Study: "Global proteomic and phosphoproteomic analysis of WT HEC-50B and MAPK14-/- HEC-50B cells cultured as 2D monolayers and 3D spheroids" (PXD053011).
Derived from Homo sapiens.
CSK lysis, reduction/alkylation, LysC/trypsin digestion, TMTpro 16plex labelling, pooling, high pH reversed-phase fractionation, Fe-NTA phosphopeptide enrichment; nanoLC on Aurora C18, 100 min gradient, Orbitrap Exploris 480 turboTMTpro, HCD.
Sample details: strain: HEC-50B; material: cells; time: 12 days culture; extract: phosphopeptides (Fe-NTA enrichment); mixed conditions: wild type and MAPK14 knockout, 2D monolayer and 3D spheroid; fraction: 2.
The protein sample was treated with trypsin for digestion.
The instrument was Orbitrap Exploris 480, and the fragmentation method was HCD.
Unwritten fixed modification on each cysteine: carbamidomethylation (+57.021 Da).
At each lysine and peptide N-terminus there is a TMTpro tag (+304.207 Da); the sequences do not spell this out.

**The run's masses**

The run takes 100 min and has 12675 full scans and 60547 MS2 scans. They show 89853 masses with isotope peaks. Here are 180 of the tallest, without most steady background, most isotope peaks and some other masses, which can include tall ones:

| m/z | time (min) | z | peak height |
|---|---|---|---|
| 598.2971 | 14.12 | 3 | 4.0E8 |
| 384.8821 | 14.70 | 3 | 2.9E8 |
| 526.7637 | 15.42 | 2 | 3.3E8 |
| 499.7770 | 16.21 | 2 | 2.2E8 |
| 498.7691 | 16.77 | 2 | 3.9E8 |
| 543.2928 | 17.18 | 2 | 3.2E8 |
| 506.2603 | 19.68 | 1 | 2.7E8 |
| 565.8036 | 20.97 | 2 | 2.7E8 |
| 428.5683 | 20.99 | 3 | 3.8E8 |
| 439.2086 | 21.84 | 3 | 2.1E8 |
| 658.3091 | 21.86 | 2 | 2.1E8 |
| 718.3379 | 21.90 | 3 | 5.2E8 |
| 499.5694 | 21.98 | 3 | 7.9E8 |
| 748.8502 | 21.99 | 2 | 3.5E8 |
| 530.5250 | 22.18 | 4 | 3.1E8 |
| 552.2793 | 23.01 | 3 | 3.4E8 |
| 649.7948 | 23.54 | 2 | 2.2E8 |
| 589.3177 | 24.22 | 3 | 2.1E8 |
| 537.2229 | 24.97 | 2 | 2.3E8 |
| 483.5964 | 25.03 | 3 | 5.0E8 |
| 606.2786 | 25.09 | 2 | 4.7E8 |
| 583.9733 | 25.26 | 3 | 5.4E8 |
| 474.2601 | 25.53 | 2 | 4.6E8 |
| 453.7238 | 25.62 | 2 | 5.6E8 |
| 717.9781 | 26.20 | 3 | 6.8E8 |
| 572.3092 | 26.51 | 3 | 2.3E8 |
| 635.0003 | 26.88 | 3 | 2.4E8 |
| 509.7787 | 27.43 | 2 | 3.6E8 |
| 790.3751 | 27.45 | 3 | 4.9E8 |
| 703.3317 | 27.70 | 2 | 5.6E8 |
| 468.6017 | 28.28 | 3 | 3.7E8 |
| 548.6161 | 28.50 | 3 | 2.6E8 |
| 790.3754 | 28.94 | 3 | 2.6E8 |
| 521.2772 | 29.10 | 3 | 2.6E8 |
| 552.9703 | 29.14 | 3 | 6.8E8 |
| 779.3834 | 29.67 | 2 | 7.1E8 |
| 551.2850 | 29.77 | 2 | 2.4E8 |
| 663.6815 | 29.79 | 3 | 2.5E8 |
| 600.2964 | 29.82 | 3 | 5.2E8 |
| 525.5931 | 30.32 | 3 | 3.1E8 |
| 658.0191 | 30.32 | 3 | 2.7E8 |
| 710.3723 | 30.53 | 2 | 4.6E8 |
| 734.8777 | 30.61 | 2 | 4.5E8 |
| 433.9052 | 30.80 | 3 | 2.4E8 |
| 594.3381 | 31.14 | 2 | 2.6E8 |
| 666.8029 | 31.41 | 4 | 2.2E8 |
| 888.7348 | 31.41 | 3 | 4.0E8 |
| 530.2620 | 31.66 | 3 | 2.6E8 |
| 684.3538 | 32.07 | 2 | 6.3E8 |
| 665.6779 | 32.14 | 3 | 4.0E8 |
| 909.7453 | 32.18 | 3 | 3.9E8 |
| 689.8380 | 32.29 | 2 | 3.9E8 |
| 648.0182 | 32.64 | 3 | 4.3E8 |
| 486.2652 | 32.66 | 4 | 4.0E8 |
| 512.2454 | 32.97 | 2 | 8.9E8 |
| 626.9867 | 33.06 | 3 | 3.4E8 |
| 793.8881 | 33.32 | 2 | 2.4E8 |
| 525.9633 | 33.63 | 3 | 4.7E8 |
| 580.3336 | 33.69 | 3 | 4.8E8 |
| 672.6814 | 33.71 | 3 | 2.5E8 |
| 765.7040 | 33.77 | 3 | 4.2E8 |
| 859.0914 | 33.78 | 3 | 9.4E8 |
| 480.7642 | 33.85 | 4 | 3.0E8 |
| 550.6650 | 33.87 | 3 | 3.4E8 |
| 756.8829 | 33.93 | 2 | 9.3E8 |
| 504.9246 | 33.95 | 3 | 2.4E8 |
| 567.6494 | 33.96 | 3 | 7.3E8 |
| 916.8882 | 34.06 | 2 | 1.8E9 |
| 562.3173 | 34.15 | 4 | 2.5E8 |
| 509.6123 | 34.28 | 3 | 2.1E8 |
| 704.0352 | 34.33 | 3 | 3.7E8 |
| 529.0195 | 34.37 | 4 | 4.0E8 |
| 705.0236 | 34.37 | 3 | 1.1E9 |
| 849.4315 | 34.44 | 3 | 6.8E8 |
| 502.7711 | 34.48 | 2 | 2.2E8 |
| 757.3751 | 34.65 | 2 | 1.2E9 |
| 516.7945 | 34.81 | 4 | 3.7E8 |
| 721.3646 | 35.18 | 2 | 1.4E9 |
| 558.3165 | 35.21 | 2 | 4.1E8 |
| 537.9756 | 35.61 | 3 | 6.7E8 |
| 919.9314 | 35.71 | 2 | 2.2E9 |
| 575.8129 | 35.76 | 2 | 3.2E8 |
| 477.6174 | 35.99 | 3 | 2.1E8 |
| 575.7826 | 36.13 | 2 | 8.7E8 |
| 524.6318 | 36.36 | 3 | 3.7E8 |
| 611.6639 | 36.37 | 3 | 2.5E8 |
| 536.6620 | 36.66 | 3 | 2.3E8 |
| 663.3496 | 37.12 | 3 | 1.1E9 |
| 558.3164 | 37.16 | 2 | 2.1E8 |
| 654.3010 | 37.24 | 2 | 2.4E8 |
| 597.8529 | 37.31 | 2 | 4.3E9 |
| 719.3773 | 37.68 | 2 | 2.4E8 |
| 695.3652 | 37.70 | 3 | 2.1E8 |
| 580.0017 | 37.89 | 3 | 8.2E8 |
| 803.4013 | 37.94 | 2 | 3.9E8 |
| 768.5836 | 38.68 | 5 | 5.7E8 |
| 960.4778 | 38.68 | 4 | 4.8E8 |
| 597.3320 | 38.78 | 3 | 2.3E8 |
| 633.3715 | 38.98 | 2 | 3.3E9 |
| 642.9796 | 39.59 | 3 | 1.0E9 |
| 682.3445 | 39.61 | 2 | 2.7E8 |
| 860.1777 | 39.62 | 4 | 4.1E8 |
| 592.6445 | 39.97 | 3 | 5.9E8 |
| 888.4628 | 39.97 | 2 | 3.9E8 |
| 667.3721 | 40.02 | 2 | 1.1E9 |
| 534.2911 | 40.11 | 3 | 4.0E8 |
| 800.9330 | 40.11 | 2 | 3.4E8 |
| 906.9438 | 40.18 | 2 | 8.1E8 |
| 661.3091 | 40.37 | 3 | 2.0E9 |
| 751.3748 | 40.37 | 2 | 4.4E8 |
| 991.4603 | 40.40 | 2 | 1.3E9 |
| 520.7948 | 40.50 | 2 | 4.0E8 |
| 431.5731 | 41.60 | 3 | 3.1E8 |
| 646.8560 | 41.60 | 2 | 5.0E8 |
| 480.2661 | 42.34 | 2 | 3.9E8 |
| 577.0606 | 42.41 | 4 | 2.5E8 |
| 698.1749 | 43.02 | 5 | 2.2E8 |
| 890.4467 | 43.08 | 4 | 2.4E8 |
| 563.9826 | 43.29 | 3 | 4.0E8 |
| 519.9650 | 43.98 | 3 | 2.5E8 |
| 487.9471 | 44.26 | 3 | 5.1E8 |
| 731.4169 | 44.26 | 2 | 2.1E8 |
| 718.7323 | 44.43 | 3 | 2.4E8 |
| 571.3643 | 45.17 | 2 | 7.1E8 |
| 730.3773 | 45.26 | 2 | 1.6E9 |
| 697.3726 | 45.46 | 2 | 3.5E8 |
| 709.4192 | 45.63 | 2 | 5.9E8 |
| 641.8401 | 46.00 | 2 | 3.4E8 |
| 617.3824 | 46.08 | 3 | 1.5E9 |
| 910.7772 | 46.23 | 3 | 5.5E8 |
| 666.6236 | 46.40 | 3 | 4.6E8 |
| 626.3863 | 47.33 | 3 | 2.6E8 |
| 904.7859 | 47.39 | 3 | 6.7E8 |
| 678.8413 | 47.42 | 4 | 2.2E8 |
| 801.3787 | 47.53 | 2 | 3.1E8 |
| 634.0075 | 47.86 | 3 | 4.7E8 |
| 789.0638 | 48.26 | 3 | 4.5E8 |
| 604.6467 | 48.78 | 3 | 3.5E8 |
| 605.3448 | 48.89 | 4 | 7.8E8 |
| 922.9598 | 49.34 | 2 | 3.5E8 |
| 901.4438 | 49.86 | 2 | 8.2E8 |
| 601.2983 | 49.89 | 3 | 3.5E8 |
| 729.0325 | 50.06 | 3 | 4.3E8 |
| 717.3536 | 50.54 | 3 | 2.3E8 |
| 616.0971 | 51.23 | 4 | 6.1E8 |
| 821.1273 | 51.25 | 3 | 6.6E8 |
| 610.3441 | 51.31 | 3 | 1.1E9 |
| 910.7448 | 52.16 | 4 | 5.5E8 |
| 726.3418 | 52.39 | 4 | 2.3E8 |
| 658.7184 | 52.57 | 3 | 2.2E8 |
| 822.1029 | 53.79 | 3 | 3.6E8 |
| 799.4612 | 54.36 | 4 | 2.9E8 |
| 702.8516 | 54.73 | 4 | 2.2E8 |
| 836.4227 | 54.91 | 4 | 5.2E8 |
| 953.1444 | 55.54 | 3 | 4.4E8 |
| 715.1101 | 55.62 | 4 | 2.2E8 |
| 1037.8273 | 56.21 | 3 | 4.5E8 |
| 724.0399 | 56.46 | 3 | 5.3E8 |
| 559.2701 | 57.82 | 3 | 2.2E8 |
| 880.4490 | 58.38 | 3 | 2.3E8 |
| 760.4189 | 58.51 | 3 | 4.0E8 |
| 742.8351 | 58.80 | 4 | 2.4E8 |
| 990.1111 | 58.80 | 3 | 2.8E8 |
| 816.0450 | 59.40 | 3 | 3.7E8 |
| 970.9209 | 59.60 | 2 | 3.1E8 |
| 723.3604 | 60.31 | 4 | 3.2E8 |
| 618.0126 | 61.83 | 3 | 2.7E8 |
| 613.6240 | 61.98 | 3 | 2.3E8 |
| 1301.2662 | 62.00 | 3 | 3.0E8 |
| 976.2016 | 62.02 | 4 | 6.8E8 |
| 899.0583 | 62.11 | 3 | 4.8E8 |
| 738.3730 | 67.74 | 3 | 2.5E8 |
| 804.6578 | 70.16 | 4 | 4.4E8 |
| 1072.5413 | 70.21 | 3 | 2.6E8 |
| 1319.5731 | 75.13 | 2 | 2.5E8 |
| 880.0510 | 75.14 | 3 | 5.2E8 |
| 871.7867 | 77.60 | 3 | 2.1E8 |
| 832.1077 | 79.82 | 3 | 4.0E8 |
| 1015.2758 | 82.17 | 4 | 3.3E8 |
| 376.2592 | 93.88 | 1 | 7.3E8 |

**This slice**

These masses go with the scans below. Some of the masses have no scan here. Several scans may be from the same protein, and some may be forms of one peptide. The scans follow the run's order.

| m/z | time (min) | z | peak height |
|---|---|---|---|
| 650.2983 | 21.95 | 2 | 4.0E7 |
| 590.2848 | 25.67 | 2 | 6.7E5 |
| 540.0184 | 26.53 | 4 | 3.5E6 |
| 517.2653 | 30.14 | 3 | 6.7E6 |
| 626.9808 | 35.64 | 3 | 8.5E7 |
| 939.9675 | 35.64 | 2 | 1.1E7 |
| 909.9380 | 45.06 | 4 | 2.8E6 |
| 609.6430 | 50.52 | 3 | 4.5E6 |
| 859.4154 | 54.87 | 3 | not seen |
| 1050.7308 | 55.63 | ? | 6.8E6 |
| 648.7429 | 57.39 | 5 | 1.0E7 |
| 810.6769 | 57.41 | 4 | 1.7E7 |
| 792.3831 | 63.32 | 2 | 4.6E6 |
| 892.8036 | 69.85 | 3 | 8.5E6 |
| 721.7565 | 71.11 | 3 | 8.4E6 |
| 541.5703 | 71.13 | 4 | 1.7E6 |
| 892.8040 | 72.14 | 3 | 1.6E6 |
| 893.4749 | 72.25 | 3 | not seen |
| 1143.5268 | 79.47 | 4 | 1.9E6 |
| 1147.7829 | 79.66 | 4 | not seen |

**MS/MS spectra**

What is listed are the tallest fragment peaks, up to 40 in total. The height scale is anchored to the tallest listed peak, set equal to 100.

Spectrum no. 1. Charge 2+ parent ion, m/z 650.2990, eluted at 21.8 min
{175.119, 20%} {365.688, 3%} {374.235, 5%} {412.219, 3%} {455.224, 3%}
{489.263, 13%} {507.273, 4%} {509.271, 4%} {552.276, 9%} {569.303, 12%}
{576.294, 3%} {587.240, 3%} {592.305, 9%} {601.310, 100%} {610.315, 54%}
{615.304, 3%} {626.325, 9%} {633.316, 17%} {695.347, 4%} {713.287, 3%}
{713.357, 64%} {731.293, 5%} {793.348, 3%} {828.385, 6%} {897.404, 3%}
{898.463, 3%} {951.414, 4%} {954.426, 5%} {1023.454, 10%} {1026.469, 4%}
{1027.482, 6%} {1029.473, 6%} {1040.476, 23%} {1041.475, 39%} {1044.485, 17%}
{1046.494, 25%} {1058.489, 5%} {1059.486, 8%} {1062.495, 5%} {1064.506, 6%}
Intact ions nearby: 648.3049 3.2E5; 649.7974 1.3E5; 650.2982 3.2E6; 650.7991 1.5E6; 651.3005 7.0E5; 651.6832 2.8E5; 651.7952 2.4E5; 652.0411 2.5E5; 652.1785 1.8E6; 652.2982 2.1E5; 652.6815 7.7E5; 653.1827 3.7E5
Match: S(+79.97)DSGPPAER, 99%
Source protein: Rhotekin (RTKN, Q9BST9)
Ion assignments: 175.119 = y1+ | 455.224 = y4-NH3+ | 489.263 = b2-H3PO4+ | 552.276 = y5-NH3+ | 569.303 = y5+ | 576.294 = b3-H3PO4+ | 587.240 = b2+ | 601.310 = p-H3PO4++ | 626.325 = y6+ | 633.316 = b4-H3PO4+ | 695.347 = y7-H2O+ | 713.287 = b4-H2O+ | 713.357 = y7+ | 731.293 = b4+ | 828.385 = y8+ | 898.463 = b7-H3PO4+

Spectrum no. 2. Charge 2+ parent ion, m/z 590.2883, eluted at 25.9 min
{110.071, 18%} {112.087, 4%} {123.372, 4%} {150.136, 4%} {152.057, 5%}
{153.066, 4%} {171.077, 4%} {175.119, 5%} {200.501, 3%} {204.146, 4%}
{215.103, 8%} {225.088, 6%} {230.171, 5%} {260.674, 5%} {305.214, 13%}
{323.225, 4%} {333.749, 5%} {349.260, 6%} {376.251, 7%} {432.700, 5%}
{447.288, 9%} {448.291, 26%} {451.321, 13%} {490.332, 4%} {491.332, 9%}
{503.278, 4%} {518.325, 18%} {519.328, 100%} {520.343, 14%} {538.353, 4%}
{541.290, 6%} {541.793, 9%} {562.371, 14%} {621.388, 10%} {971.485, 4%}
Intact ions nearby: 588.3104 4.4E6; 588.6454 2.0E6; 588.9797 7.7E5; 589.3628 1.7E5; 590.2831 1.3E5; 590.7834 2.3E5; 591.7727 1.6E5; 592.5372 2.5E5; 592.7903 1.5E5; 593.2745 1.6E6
Match: none found

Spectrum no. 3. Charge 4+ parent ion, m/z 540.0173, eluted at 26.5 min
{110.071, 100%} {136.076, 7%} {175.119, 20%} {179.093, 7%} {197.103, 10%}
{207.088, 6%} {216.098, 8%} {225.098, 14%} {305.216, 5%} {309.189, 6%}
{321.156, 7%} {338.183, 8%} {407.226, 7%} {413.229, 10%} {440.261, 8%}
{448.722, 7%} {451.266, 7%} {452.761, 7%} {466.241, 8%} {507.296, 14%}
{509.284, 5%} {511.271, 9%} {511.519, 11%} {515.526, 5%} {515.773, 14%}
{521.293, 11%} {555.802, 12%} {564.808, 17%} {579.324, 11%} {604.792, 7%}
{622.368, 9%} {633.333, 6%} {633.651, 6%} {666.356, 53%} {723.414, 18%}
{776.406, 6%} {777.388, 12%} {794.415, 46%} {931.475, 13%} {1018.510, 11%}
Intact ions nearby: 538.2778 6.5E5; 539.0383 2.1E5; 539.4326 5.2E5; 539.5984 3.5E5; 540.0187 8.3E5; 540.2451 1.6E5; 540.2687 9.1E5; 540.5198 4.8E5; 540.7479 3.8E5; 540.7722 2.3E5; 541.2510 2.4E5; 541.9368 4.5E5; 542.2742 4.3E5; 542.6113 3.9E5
Match: RS(+79.97)SLSSHSHQSQIYR, 45% or RSS(+79.97)LSSHSHQSQIYR, 35% or RSSLSS(+79.97)HSHQSQIYR, 5% or RSSLS(+79.97)SHSHQSQIYR, 5%
Source protein: Protein transport protein Sec16A (SEC16A, O15027)
Ion assignments (best match): 110.071 = H immonium | 136.076 = Y immonium | 175.119 = y1+ | 197.103 = int SH-CO | 207.088 = int SH-H2O | 216.098 = int QS | 225.098 = int SH | 305.216 = tag ion | 309.189 = b3-H3PO4++ | 321.156 = y2-NH3+ | 338.183 = y2+ | 451.266 = y3+ | 452.761 = b6-H3PO4++ | 466.241 = y7++ | 515.526 = p-H3PO4++++ | 521.293 = b7-H3PO4++ | 564.808 = b8-H3PO4++ | 579.324 = y4+ | 604.792 = b8-H2O++ | 633.333 = b9-H3PO4++ | 666.356 = y5+ | 776.406 = y6-H2O+ | 777.388 = y6-NH3+ | 794.415 = y6+ | 931.475 = y7+ | 1018.510 = y8+

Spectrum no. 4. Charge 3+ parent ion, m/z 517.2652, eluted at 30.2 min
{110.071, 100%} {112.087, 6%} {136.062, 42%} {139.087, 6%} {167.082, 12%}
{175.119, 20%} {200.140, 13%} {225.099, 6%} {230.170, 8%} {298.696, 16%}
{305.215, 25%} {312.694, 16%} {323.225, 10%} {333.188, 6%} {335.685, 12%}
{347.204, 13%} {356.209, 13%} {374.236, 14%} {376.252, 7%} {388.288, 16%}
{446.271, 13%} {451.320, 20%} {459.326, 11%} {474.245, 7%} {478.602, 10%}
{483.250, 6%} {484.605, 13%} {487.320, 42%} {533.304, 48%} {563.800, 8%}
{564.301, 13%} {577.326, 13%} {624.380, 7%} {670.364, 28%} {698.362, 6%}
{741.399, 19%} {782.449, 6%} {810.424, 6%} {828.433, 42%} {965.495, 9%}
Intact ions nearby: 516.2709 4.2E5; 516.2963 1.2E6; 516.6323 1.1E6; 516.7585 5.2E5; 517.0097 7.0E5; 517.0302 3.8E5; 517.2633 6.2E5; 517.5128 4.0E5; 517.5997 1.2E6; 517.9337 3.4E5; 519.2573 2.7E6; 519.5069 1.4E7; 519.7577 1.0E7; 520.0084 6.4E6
Match: S(+79.97)LHSAHSLASR, 99%
Source protein: Protein transport protein Sec16A (SEC16A, O15027)
Ion assignments: 110.071 = H immonium | 112.087 = R-NH3 immonium | 175.119 = y1+ | 225.099 = int HS | 305.215 = tag ion | 312.694 = b3-H3PO4++ | 333.188 = y3+ | 335.685 = y6++ | 356.209 = b4-H3PO4++ | 446.271 = y4+ | 474.245 = y9-H2O++ | 483.250 = y9++ | 484.605 = p-H3PO4+++ | 487.320 = b2-H3PO4+ | 533.304 = y5+ | 624.380 = b3-H3PO4+ | 670.364 = y6+ | 741.399 = y7+ | 782.449 = b5-H3PO4+ | 810.424 = y8-H2O+ | 828.433 = y8+ | 965.495 = y9+

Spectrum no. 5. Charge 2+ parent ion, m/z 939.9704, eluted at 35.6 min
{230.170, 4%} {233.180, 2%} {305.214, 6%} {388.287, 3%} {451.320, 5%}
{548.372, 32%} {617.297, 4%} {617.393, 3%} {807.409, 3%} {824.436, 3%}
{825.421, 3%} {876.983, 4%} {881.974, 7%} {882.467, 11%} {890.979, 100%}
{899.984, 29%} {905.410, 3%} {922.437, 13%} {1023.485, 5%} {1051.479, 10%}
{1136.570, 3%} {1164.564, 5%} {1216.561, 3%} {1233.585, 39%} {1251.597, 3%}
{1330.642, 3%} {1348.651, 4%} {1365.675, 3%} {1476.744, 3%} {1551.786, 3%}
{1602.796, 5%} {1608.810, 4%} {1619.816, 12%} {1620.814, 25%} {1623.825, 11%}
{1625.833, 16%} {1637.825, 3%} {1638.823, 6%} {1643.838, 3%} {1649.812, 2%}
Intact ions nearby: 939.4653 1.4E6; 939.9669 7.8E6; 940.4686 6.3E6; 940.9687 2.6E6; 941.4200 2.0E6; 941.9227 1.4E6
Match: CGERDELS(+79.97)PK, 99%
Source protein: NGFI-A-binding protein 1 (NAB1, Q13506)
Ion assignments: 305.214 = tag ion | 451.320 = y1+ | 548.372 = y2+ | 617.297 = b8-H3PO4++ | 617.393 = y3-H3PO4+ | 807.409 = b4+ | 890.979 = p-H3PO4++ | 905.410 = b5-NH3+ | 922.437 = b5+ | 1023.485 = a6+ | 1051.479 = b6+ | 1136.570 = a7+ | 1164.564 = b7+ | 1233.585 = b8-H3PO4+ | 1330.642 = b9-H3PO4+

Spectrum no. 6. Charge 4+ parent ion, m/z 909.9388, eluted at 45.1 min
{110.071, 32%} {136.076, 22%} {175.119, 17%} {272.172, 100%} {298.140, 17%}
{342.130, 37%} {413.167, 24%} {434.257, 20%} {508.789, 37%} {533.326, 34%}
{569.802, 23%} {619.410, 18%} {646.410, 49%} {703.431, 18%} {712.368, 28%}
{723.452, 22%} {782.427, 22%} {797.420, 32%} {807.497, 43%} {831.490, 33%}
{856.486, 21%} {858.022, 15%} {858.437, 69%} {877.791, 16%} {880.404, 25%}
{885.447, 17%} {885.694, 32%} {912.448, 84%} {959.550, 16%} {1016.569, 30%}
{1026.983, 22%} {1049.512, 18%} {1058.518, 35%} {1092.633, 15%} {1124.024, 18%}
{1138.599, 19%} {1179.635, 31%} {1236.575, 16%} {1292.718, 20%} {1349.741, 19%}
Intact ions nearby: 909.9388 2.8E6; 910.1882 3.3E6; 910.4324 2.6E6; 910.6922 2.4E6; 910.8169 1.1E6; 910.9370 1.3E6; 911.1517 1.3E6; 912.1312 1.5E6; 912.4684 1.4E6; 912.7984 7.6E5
Match: EVLGQQGYIGHGGDPSSEPTSPASTPSTRS(+79.97)PR, 90% or EVLGQQGYIGHGGDPSSEPTSPASTPS(+79.97)TRSPR, 5%
Source protein: Tripartite motif-containing protein 46 (TRIM46, Q7Z4K8)
Ion assignments (best match): 110.071 = H immonium | 136.076 = Y immonium | 175.119 = y1+ | 272.172 = y2+ | 298.140 = y4++ | 434.257 = b1+ | 533.326 = b2+ | 569.802 = y11-H3PO4++ | 646.410 = b3+ | 703.431 = b4+ | 712.368 = y14-H3PO4++ | 782.427 = y7-H3PO4+ | 831.490 = b5+ | 858.437 = b14++ | 880.404 = y7+ | 885.447 = p-H3PO4++++ | 885.694 = p-H3PO4++++ isotope | 912.448 = y18-H3PO4++ | 959.550 = b6+ | 1016.569 = b7+ | 1026.983 = y21-H3PO4++ | 1049.512 = b18-H2O++ | 1058.518 = b18++ | 1124.024 = y23-H3PO4++ | 1138.599 = y11-H3PO4+ | 1179.635 = b8+ | 1236.575 = y11+ | 1292.718 = b9+ | 1349.741 = b10+

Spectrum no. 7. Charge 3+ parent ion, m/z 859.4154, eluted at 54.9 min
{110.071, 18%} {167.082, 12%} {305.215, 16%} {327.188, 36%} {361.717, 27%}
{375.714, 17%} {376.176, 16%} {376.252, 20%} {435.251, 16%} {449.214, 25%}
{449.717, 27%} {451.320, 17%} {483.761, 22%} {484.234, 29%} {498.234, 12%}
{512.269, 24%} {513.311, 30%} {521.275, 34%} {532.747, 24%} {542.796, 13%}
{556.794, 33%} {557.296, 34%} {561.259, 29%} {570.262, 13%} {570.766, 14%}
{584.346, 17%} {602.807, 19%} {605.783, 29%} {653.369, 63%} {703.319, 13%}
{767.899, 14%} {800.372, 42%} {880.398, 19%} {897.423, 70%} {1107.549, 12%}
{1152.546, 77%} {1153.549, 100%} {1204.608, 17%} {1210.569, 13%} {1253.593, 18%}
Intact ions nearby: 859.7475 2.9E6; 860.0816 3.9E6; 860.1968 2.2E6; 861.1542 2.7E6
Match: AHAS(+79.97)PFSGALTPSAPPGPEMNR, 99%
Source protein: Protein transport protein Sec16A (SEC16A, O15027)
Ion assignments: 110.071 = H immonium | 305.215 = tag ion | 327.188 = b4-H3PO4++ | 375.714 = b5-H3PO4++ | 376.176 = b4++ | 376.252 = b1+ | 449.214 = y8++ | 449.717 = y8++ isotope | 498.234 = b6++ | 513.311 = b2+ | 521.275 = b8-H3PO4++ | 532.747 = b7-H2O++ | 556.794 = b9-H3PO4++ | 557.296 = b9-H3PO4++ isotope | 561.259 = b8-H2O++ | 570.262 = b8++ | 570.766 = b8++ isotope | 584.346 = b3+ | 605.783 = b9++ | 653.369 = b4-H3PO4+ | 703.319 = y6+ | 800.372 = y7+ | 880.398 = y8-NH3+ | 897.423 = y8+ | 1152.546 = y11+ | 1153.549 = y11+ isotope | 1210.569 = b9+ | 1253.593 = y12+

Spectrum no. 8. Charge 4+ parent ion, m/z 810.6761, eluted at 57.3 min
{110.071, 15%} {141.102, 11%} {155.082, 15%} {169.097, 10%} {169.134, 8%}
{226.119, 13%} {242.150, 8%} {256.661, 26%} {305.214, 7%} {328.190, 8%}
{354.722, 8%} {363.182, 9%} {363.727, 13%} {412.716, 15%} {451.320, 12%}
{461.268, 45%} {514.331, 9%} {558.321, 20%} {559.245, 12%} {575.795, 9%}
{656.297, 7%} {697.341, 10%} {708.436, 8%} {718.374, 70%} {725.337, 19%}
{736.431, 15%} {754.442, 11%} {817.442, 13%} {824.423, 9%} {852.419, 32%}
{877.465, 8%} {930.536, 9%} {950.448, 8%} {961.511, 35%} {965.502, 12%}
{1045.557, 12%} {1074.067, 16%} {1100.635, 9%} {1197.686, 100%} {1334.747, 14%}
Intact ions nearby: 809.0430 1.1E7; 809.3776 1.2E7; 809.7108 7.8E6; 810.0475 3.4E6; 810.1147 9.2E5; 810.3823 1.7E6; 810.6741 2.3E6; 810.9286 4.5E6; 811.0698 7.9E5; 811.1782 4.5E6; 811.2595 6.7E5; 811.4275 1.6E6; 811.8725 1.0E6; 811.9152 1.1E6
Match: SS(+79.97)PPVLQGPAPAGFSQHPGLLVPHTHAR, 85% or S(+79.97)SPPVLQGPAPAGFSQHPGLLVPHTHAR, 15%
Source protein: Protein transport protein Sec16A (SEC16A, O15027)
Ion assignments (best match): 110.071 = H immonium | 141.102 = int PA-CO | 155.082 = int GP | 169.097 = int PA | 226.119 = int GPA | 242.150 = int LQ | 305.214 = tag ion | 461.268 = b2-H3PO4+ | 558.321 = b3-H3PO4+ | 559.245 = b2+ | 656.297 = b3+ | 718.374 = y6+ | 754.442 = b5-H3PO4+ | 817.442 = y7+ | 824.423 = a5+ | 852.419 = b5+ | 877.465 = y16++ | 961.511 = y18++ | 965.502 = b6+ | 1045.557 = y20++ | 1074.067 = y21++ | 1100.635 = y10+ | 1197.686 = y11+ | 1334.747 = y12+

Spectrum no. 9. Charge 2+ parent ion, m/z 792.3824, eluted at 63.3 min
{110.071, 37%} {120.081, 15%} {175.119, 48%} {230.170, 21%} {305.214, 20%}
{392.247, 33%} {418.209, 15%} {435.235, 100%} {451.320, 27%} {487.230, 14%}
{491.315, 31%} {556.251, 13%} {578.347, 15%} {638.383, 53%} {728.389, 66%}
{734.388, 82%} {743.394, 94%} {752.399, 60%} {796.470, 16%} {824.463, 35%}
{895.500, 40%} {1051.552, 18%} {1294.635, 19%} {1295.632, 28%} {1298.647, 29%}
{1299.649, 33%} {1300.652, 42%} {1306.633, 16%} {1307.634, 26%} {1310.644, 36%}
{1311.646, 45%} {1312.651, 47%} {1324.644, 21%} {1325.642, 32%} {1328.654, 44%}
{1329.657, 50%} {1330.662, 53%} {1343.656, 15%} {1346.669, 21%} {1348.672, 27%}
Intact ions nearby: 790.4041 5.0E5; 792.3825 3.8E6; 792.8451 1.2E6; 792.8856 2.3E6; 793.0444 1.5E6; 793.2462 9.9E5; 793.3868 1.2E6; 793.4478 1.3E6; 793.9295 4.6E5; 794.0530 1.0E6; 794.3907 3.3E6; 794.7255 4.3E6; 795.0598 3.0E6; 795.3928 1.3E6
Match: SVFWASS(+79.97)PYR, 90% or SVFWAS(+79.97)SPYR, 10%
Source protein: Protein transport protein Sec16A (SEC16A, O15027)
Ion assignments (best match): 120.081 = F immonium | 175.119 = y1+ | 305.214 = tag ion | 392.247 = b1+ | 418.209 = y3-NH3+ | 435.235 = y3+ | 491.315 = b2+ | 638.383 = b3+ | 743.394 = p-H3PO4++ | 796.470 = a4+ | 824.463 = b4+ | 895.500 = b5+ | 1051.552 = b7-H3PO4+

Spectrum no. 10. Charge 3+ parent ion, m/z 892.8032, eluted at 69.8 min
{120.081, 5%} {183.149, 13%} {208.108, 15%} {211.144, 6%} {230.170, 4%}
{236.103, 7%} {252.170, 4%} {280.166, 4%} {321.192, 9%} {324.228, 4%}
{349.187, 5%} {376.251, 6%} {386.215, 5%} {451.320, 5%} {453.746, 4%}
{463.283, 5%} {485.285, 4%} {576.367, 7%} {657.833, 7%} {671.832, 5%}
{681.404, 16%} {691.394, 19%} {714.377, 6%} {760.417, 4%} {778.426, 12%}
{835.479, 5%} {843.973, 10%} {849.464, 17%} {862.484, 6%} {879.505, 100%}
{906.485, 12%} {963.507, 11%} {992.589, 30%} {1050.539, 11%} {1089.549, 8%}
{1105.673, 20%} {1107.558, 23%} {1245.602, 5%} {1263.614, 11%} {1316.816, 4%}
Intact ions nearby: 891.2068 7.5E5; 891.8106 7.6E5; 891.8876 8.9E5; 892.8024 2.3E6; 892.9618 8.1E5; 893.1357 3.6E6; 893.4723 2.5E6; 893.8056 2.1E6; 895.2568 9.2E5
Match: ASLDSAGGSGSS(+79.97)PILLPTPVVGGPR, 85% or ASLDSAGGSGS(+79.97)SPILLPTPVVGGPR, 10%
Source protein: Rhotekin (RTKN, Q9BST9)
Ion assignments (best match): 183.149 = int PI-CO | 211.144 = int PI | 324.228 = int PIL | 376.251 = b1+ | 386.215 = y4+ | 463.283 = b2+ | 485.285 = y5+ | 576.367 = b3+ | 681.404 = y7+ | 691.394 = b4+ | 760.417 = b5-H2O+ | 778.426 = b5+ | 849.464 = b6+ | 862.484 = y9-NH3+ | 879.505 = y9+ | 906.485 = b7+ | 963.507 = b8+ | 992.589 = y10+ | 1050.539 = b9+ | 1089.549 = b10-H2O+ | 1105.673 = y11+ | 1107.558 = b10+ | 1263.614 = b12-H3PO4+

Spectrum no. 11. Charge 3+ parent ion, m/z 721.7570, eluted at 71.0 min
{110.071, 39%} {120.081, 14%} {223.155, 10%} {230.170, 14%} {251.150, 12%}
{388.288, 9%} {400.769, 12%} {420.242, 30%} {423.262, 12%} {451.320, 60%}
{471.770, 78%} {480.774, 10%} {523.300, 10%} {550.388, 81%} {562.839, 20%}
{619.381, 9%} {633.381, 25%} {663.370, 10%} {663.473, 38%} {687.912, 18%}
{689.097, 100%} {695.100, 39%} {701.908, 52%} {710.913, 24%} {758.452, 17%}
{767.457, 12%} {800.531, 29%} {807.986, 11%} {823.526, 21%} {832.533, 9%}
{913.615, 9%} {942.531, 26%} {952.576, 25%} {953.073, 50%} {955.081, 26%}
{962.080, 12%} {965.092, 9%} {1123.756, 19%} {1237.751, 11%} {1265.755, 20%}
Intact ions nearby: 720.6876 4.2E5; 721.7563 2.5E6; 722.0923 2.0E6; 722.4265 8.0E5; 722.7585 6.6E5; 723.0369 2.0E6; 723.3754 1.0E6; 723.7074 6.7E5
Match: DSRPLS(+79.97)PILHIVK, 98%
Source protein: Protein transport protein Sec24B (SEC24B, O95487)
Ion assignments: 110.071 = H immonium | 223.155 = int LH-CO | 251.150 = int LH | 400.769 = y4++ | 420.242 = b1+ | 451.320 = y1+ | 471.770 = b6-H3PO4++ | 550.388 = y2+ | 633.381 = b9-H3PO4++ | 663.370 = b3+ | 663.473 = y3+ | 689.097 = p-H3PO4+++ | 701.908 = b10-H3PO4++ | 758.452 = b11-H3PO4++ | 800.531 = y4+ | 807.986 = b12-H3PO4++ | 823.526 = y12-H3PO4++ | 913.615 = y5+ | 942.531 = b6-H3PO4+ | 1123.756 = y7+ | 1265.755 = b9-H3PO4+

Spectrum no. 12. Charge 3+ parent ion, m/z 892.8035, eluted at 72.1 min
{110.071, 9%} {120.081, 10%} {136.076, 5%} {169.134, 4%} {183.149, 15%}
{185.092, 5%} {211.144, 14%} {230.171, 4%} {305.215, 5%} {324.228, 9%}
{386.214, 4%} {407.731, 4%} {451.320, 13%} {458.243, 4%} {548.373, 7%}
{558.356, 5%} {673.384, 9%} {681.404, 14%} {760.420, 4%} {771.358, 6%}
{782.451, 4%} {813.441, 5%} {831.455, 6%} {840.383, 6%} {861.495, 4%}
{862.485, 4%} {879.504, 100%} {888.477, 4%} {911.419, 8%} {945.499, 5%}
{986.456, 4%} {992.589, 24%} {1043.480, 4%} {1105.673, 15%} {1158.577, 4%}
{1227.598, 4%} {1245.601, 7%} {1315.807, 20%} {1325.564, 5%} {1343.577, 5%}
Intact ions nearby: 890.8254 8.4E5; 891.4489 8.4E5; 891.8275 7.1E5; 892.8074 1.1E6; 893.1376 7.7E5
The same precursor as scan 10, but 2 min later. A modification may sit on another residue here, which would move the fragments between the two sites. The peaks in common include scan 10's y4+, y7+, y9+, y10+ and y11+.
Match: AS(+79.97)LDSAGGSGSSPILLPTPVVGGPR, 99%
Source protein: Rhotekin (RTKN, Q9BST9)
Ion assignments: 183.149 = int PI-CO | 185.092 = int SP | 211.144 = int PI | 305.215 = tag ion | 324.228 = int PIL | 386.214 = y4+ | 558.356 = b3-H3PO4+ | 673.384 = b4-H3PO4+ | 681.404 = y7+ | 760.420 = b5-H3PO4+ | 771.358 = b4+ | 782.451 = y8+ | 831.455 = b6-H3PO4+ | 840.383 = b5-H2O+ | 861.495 = y9-H2O+ | 862.485 = y9-NH3+ | 879.504 = y9+ | 888.477 = b7-H3PO4+ | 911.419 = b6-H2O+ | 945.499 = b8-H3PO4+ | 986.456 = b7+ | 992.589 = y10+ | 1043.480 = b8+ | 1105.673 = y11+ | 1315.807 = y13+ | 1343.577 = b12-H2O+

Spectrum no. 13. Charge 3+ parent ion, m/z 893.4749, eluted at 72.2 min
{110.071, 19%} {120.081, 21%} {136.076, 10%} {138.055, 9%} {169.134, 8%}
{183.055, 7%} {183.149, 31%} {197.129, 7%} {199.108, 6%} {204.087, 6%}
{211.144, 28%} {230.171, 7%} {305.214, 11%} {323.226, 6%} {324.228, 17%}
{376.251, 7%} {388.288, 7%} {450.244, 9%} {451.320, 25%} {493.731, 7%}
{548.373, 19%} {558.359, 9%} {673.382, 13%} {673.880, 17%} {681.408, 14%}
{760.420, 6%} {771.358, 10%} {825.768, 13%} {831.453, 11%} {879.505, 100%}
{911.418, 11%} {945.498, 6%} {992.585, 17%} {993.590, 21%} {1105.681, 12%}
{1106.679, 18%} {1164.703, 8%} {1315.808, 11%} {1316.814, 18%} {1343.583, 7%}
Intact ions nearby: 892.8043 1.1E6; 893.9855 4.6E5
Match: AS(+79.97)LDSAGGSGSSPILLPTPVVGGPR at M+2, 90%
Source protein: Rhotekin (RTKN, Q9BST9)
Ion assignments: 305.214 = tag ion | 324.228 = int PIL | 376.251 = b1+ | 558.359 = b3-H3PO4+ | 673.382 = b4-H3PO4+ | 681.408 = y7+ | 760.420 = b5-H3PO4+ | 771.358 = b4+ | 831.453 = b6-H3PO4+ | 879.505 = y9+ | 911.418 = b6-H2O+ | 945.498 = b8-H3PO4+ | 992.585 = y10+ | 993.590 = y10+ isotope | 1105.681 = y11+ | 1106.679 = y11+ isotope | 1315.808 = y13+ | 1316.814 = y13+ isotope | 1343.583 = b12-H2O+

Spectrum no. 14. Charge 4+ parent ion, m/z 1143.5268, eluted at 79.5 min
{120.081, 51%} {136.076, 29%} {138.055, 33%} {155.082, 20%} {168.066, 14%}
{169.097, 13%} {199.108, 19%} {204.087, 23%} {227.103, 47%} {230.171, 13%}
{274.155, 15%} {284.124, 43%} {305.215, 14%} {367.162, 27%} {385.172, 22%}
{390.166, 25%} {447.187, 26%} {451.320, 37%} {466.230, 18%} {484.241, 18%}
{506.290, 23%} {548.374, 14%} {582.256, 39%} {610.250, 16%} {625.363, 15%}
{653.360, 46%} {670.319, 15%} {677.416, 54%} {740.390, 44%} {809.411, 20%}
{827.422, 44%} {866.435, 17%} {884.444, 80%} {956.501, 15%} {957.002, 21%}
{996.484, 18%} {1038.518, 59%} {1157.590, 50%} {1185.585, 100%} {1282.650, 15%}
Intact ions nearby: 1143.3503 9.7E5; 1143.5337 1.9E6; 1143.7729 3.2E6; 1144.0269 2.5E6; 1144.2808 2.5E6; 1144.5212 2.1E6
Match: SNFSSGPGFPEYGYPADTVWPAMEQVS(+79.97)SRPTS(+79.97)PEK, 20% or SNFSSGPGFPEYGYPADTVWPAMEQVSS(+79.97)RPTS(+79.97)PEK, 20% or SNFSSGPGFPEYGYPADTVWPAMEQVSSRPT(+79.97)S(+79.97)PEK, 15% or SNFSSGPGFPEYGYPADT(+79.97)VWPAMEQVSSRPTS(+79.97)PEK, 10%
Source protein: Protein transport protein Sec16A (SEC16A, O15027), if the peptide is right
Ion assignments (best match): 120.081 = F immonium | 136.076 = Y immonium | 155.082 = int GP | 169.097 = int PA | 199.108 = int PT | 227.103 = int PE | 284.124 = int PAD | 305.215 = tag ion | 385.172 = int PADT | 390.166 = int PEY | 447.187 = int PEYG | 451.320 = y1+ | 484.241 = int PADTV | 506.290 = b2+ | 610.250 = int PEYGY | 625.363 = a3+ | 653.360 = b3+ | 670.319 = int PADTVW | 677.416 = y3+ | 740.390 = b4+ | 809.411 = b5-H2O+ | 827.422 = b5+ | 866.435 = b6-H2O+ | 884.444 = b6+ | 1038.518 = b8+ | 1157.590 = a9+ | 1185.585 = b9+ | 1282.650 = b10+

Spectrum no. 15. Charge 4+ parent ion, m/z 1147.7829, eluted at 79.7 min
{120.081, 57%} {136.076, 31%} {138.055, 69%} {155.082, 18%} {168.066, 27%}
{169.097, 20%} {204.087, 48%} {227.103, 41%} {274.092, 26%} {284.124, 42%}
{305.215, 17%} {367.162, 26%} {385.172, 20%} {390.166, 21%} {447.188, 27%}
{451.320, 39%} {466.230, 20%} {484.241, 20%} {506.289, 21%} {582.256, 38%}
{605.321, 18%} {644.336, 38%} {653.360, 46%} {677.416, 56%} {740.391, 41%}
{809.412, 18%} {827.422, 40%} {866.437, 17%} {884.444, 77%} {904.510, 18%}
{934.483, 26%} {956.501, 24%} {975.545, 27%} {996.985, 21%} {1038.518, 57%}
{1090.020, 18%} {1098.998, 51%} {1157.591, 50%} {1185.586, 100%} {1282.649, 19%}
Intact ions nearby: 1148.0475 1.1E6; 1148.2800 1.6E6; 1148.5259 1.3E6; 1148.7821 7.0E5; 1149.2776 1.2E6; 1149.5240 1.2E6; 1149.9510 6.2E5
Match: SNFSSGPGFPEYGYPADTVWPAM(+15.99)EQVS(+79.97)SRPTS(+79.97)PEK at M+1, 20% or SNFSSGPGFPEYGYPADTVWPAM(+15.99)EQVSS(+79.97)RPTS(+79.97)PEK at M+1, 20% or SNFSSGPGFPEYGYPADTVWPAM(+15.99)EQVSSRPT(+79.97)S(+79.97)PEK at M+1, 15% or SNFSSGPGFPEY(+79.97)GYPADTVWPAM(+15.99)EQVSSRPTS(+79.97)PEK at M+1, 10%
Source protein: Protein transport protein Sec16A (SEC16A, O15027), if the peptide is right
Ion assignments (best match): 120.081 = F immonium | 136.076 = Y immonium | 155.082 = int GP | 169.097 = int PA | 227.103 = int PE | 284.124 = int PAD | 305.215 = tag ion | 385.172 = int PADT | 390.166 = int PEY | 447.188 = int PEYG | 451.320 = y1+ | 484.241 = int PADTV | 506.289 = b2+ | 653.360 = b3+ | 677.416 = y3+ | 740.391 = b4+ | 809.412 = b5-H2O+ | 827.422 = b5+ | 866.437 = b6-H2O+ | 884.444 = b6+ | 1038.518 = b8+ | 1157.591 = a9+ | 1185.586 = b9+ | 1282.649 = b10+

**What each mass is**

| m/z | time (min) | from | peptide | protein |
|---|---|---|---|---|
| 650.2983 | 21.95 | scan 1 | S(+79.97)DSGPPAER | RTKN |
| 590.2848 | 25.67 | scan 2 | unknown | - |
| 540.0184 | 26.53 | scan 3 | RS(+79.97)SLSSHSHQSQIYR (site uncertain) | SEC16A |
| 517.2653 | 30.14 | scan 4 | S(+79.97)LHSAHSLASR | SEC16A |
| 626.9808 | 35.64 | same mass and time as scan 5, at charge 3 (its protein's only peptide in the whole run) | CGERDELS(+79.97)PK | NAB1 (rests on one peptide) |
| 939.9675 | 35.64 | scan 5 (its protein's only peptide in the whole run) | CGERDELS(+79.97)PK | NAB1 (rests on one peptide) |
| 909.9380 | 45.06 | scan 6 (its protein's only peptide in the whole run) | EVLGQQGYIGHGGDPSSEPTSPASTPSTRS(+79.97)PR (site uncertain) | TRIM46 (rests on one peptide) |
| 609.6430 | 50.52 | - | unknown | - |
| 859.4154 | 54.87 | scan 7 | AHAS(+79.97)PFSGALTPSAPPGPEMNR | SEC16A |
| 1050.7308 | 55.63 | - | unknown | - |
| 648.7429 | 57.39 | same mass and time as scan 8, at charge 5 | SS(+79.97)PPVLQGPAPAGFSQHPGLLVPHTHAR (site uncertain) | SEC16A |
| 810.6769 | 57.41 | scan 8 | SS(+79.97)PPVLQGPAPAGFSQHPGLLVPHTHAR (site uncertain) | SEC16A |
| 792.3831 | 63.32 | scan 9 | SVFWASS(+79.97)PYR (site uncertain) | SEC16A |
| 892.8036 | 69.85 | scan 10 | ASLDSAGGSGSS(+79.97)PILLPTPVVGGPR (site uncertain) | RTKN |
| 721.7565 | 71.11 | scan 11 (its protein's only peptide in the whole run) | DSRPLS(+79.97)PILHIVK | SEC24B (rests on one peptide) |
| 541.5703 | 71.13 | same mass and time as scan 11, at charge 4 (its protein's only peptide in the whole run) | DSRPLS(+79.97)PILHIVK | SEC24B (rests on one peptide) |
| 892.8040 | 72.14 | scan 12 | AS(+79.97)LDSAGGSGSSPILLPTPVVGGPR | RTKN |
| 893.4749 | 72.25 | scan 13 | AS(+79.97)LDSAGGSGSSPILLPTPVVGGPR at M+2 | RTKN |
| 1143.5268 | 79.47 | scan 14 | SNFSSGPGFPEYGYPADTVWPAMEQVS(+79.97)SRPTS(+79.97)PEK (only a guess) | SEC16A, if the peptide is right |
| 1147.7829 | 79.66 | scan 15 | SNFSSGPGFPEYGYPADTVWPAM(+15.99)EQVS(+79.97)SRPTS(+79.97)PEK at M+1 (only a guess) | SEC16A, if the peptide is right |

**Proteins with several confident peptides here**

- Scans 1, 10, 12 and 13: 2 peptides of Rhotekin (RTKN, Q9BST9). These scans cover residues 106-114 and 231-255 of its 563 residues.
- Scans 3, 4, 7, 8 and 9: 5 peptides of Protein transport protein Sec16A (SEC16A, O15027). These scans cover residues 23-32, 73-100, 119-140 and 1356-1381 of its 2357 residues. Scans 14 and 15 may belong here too.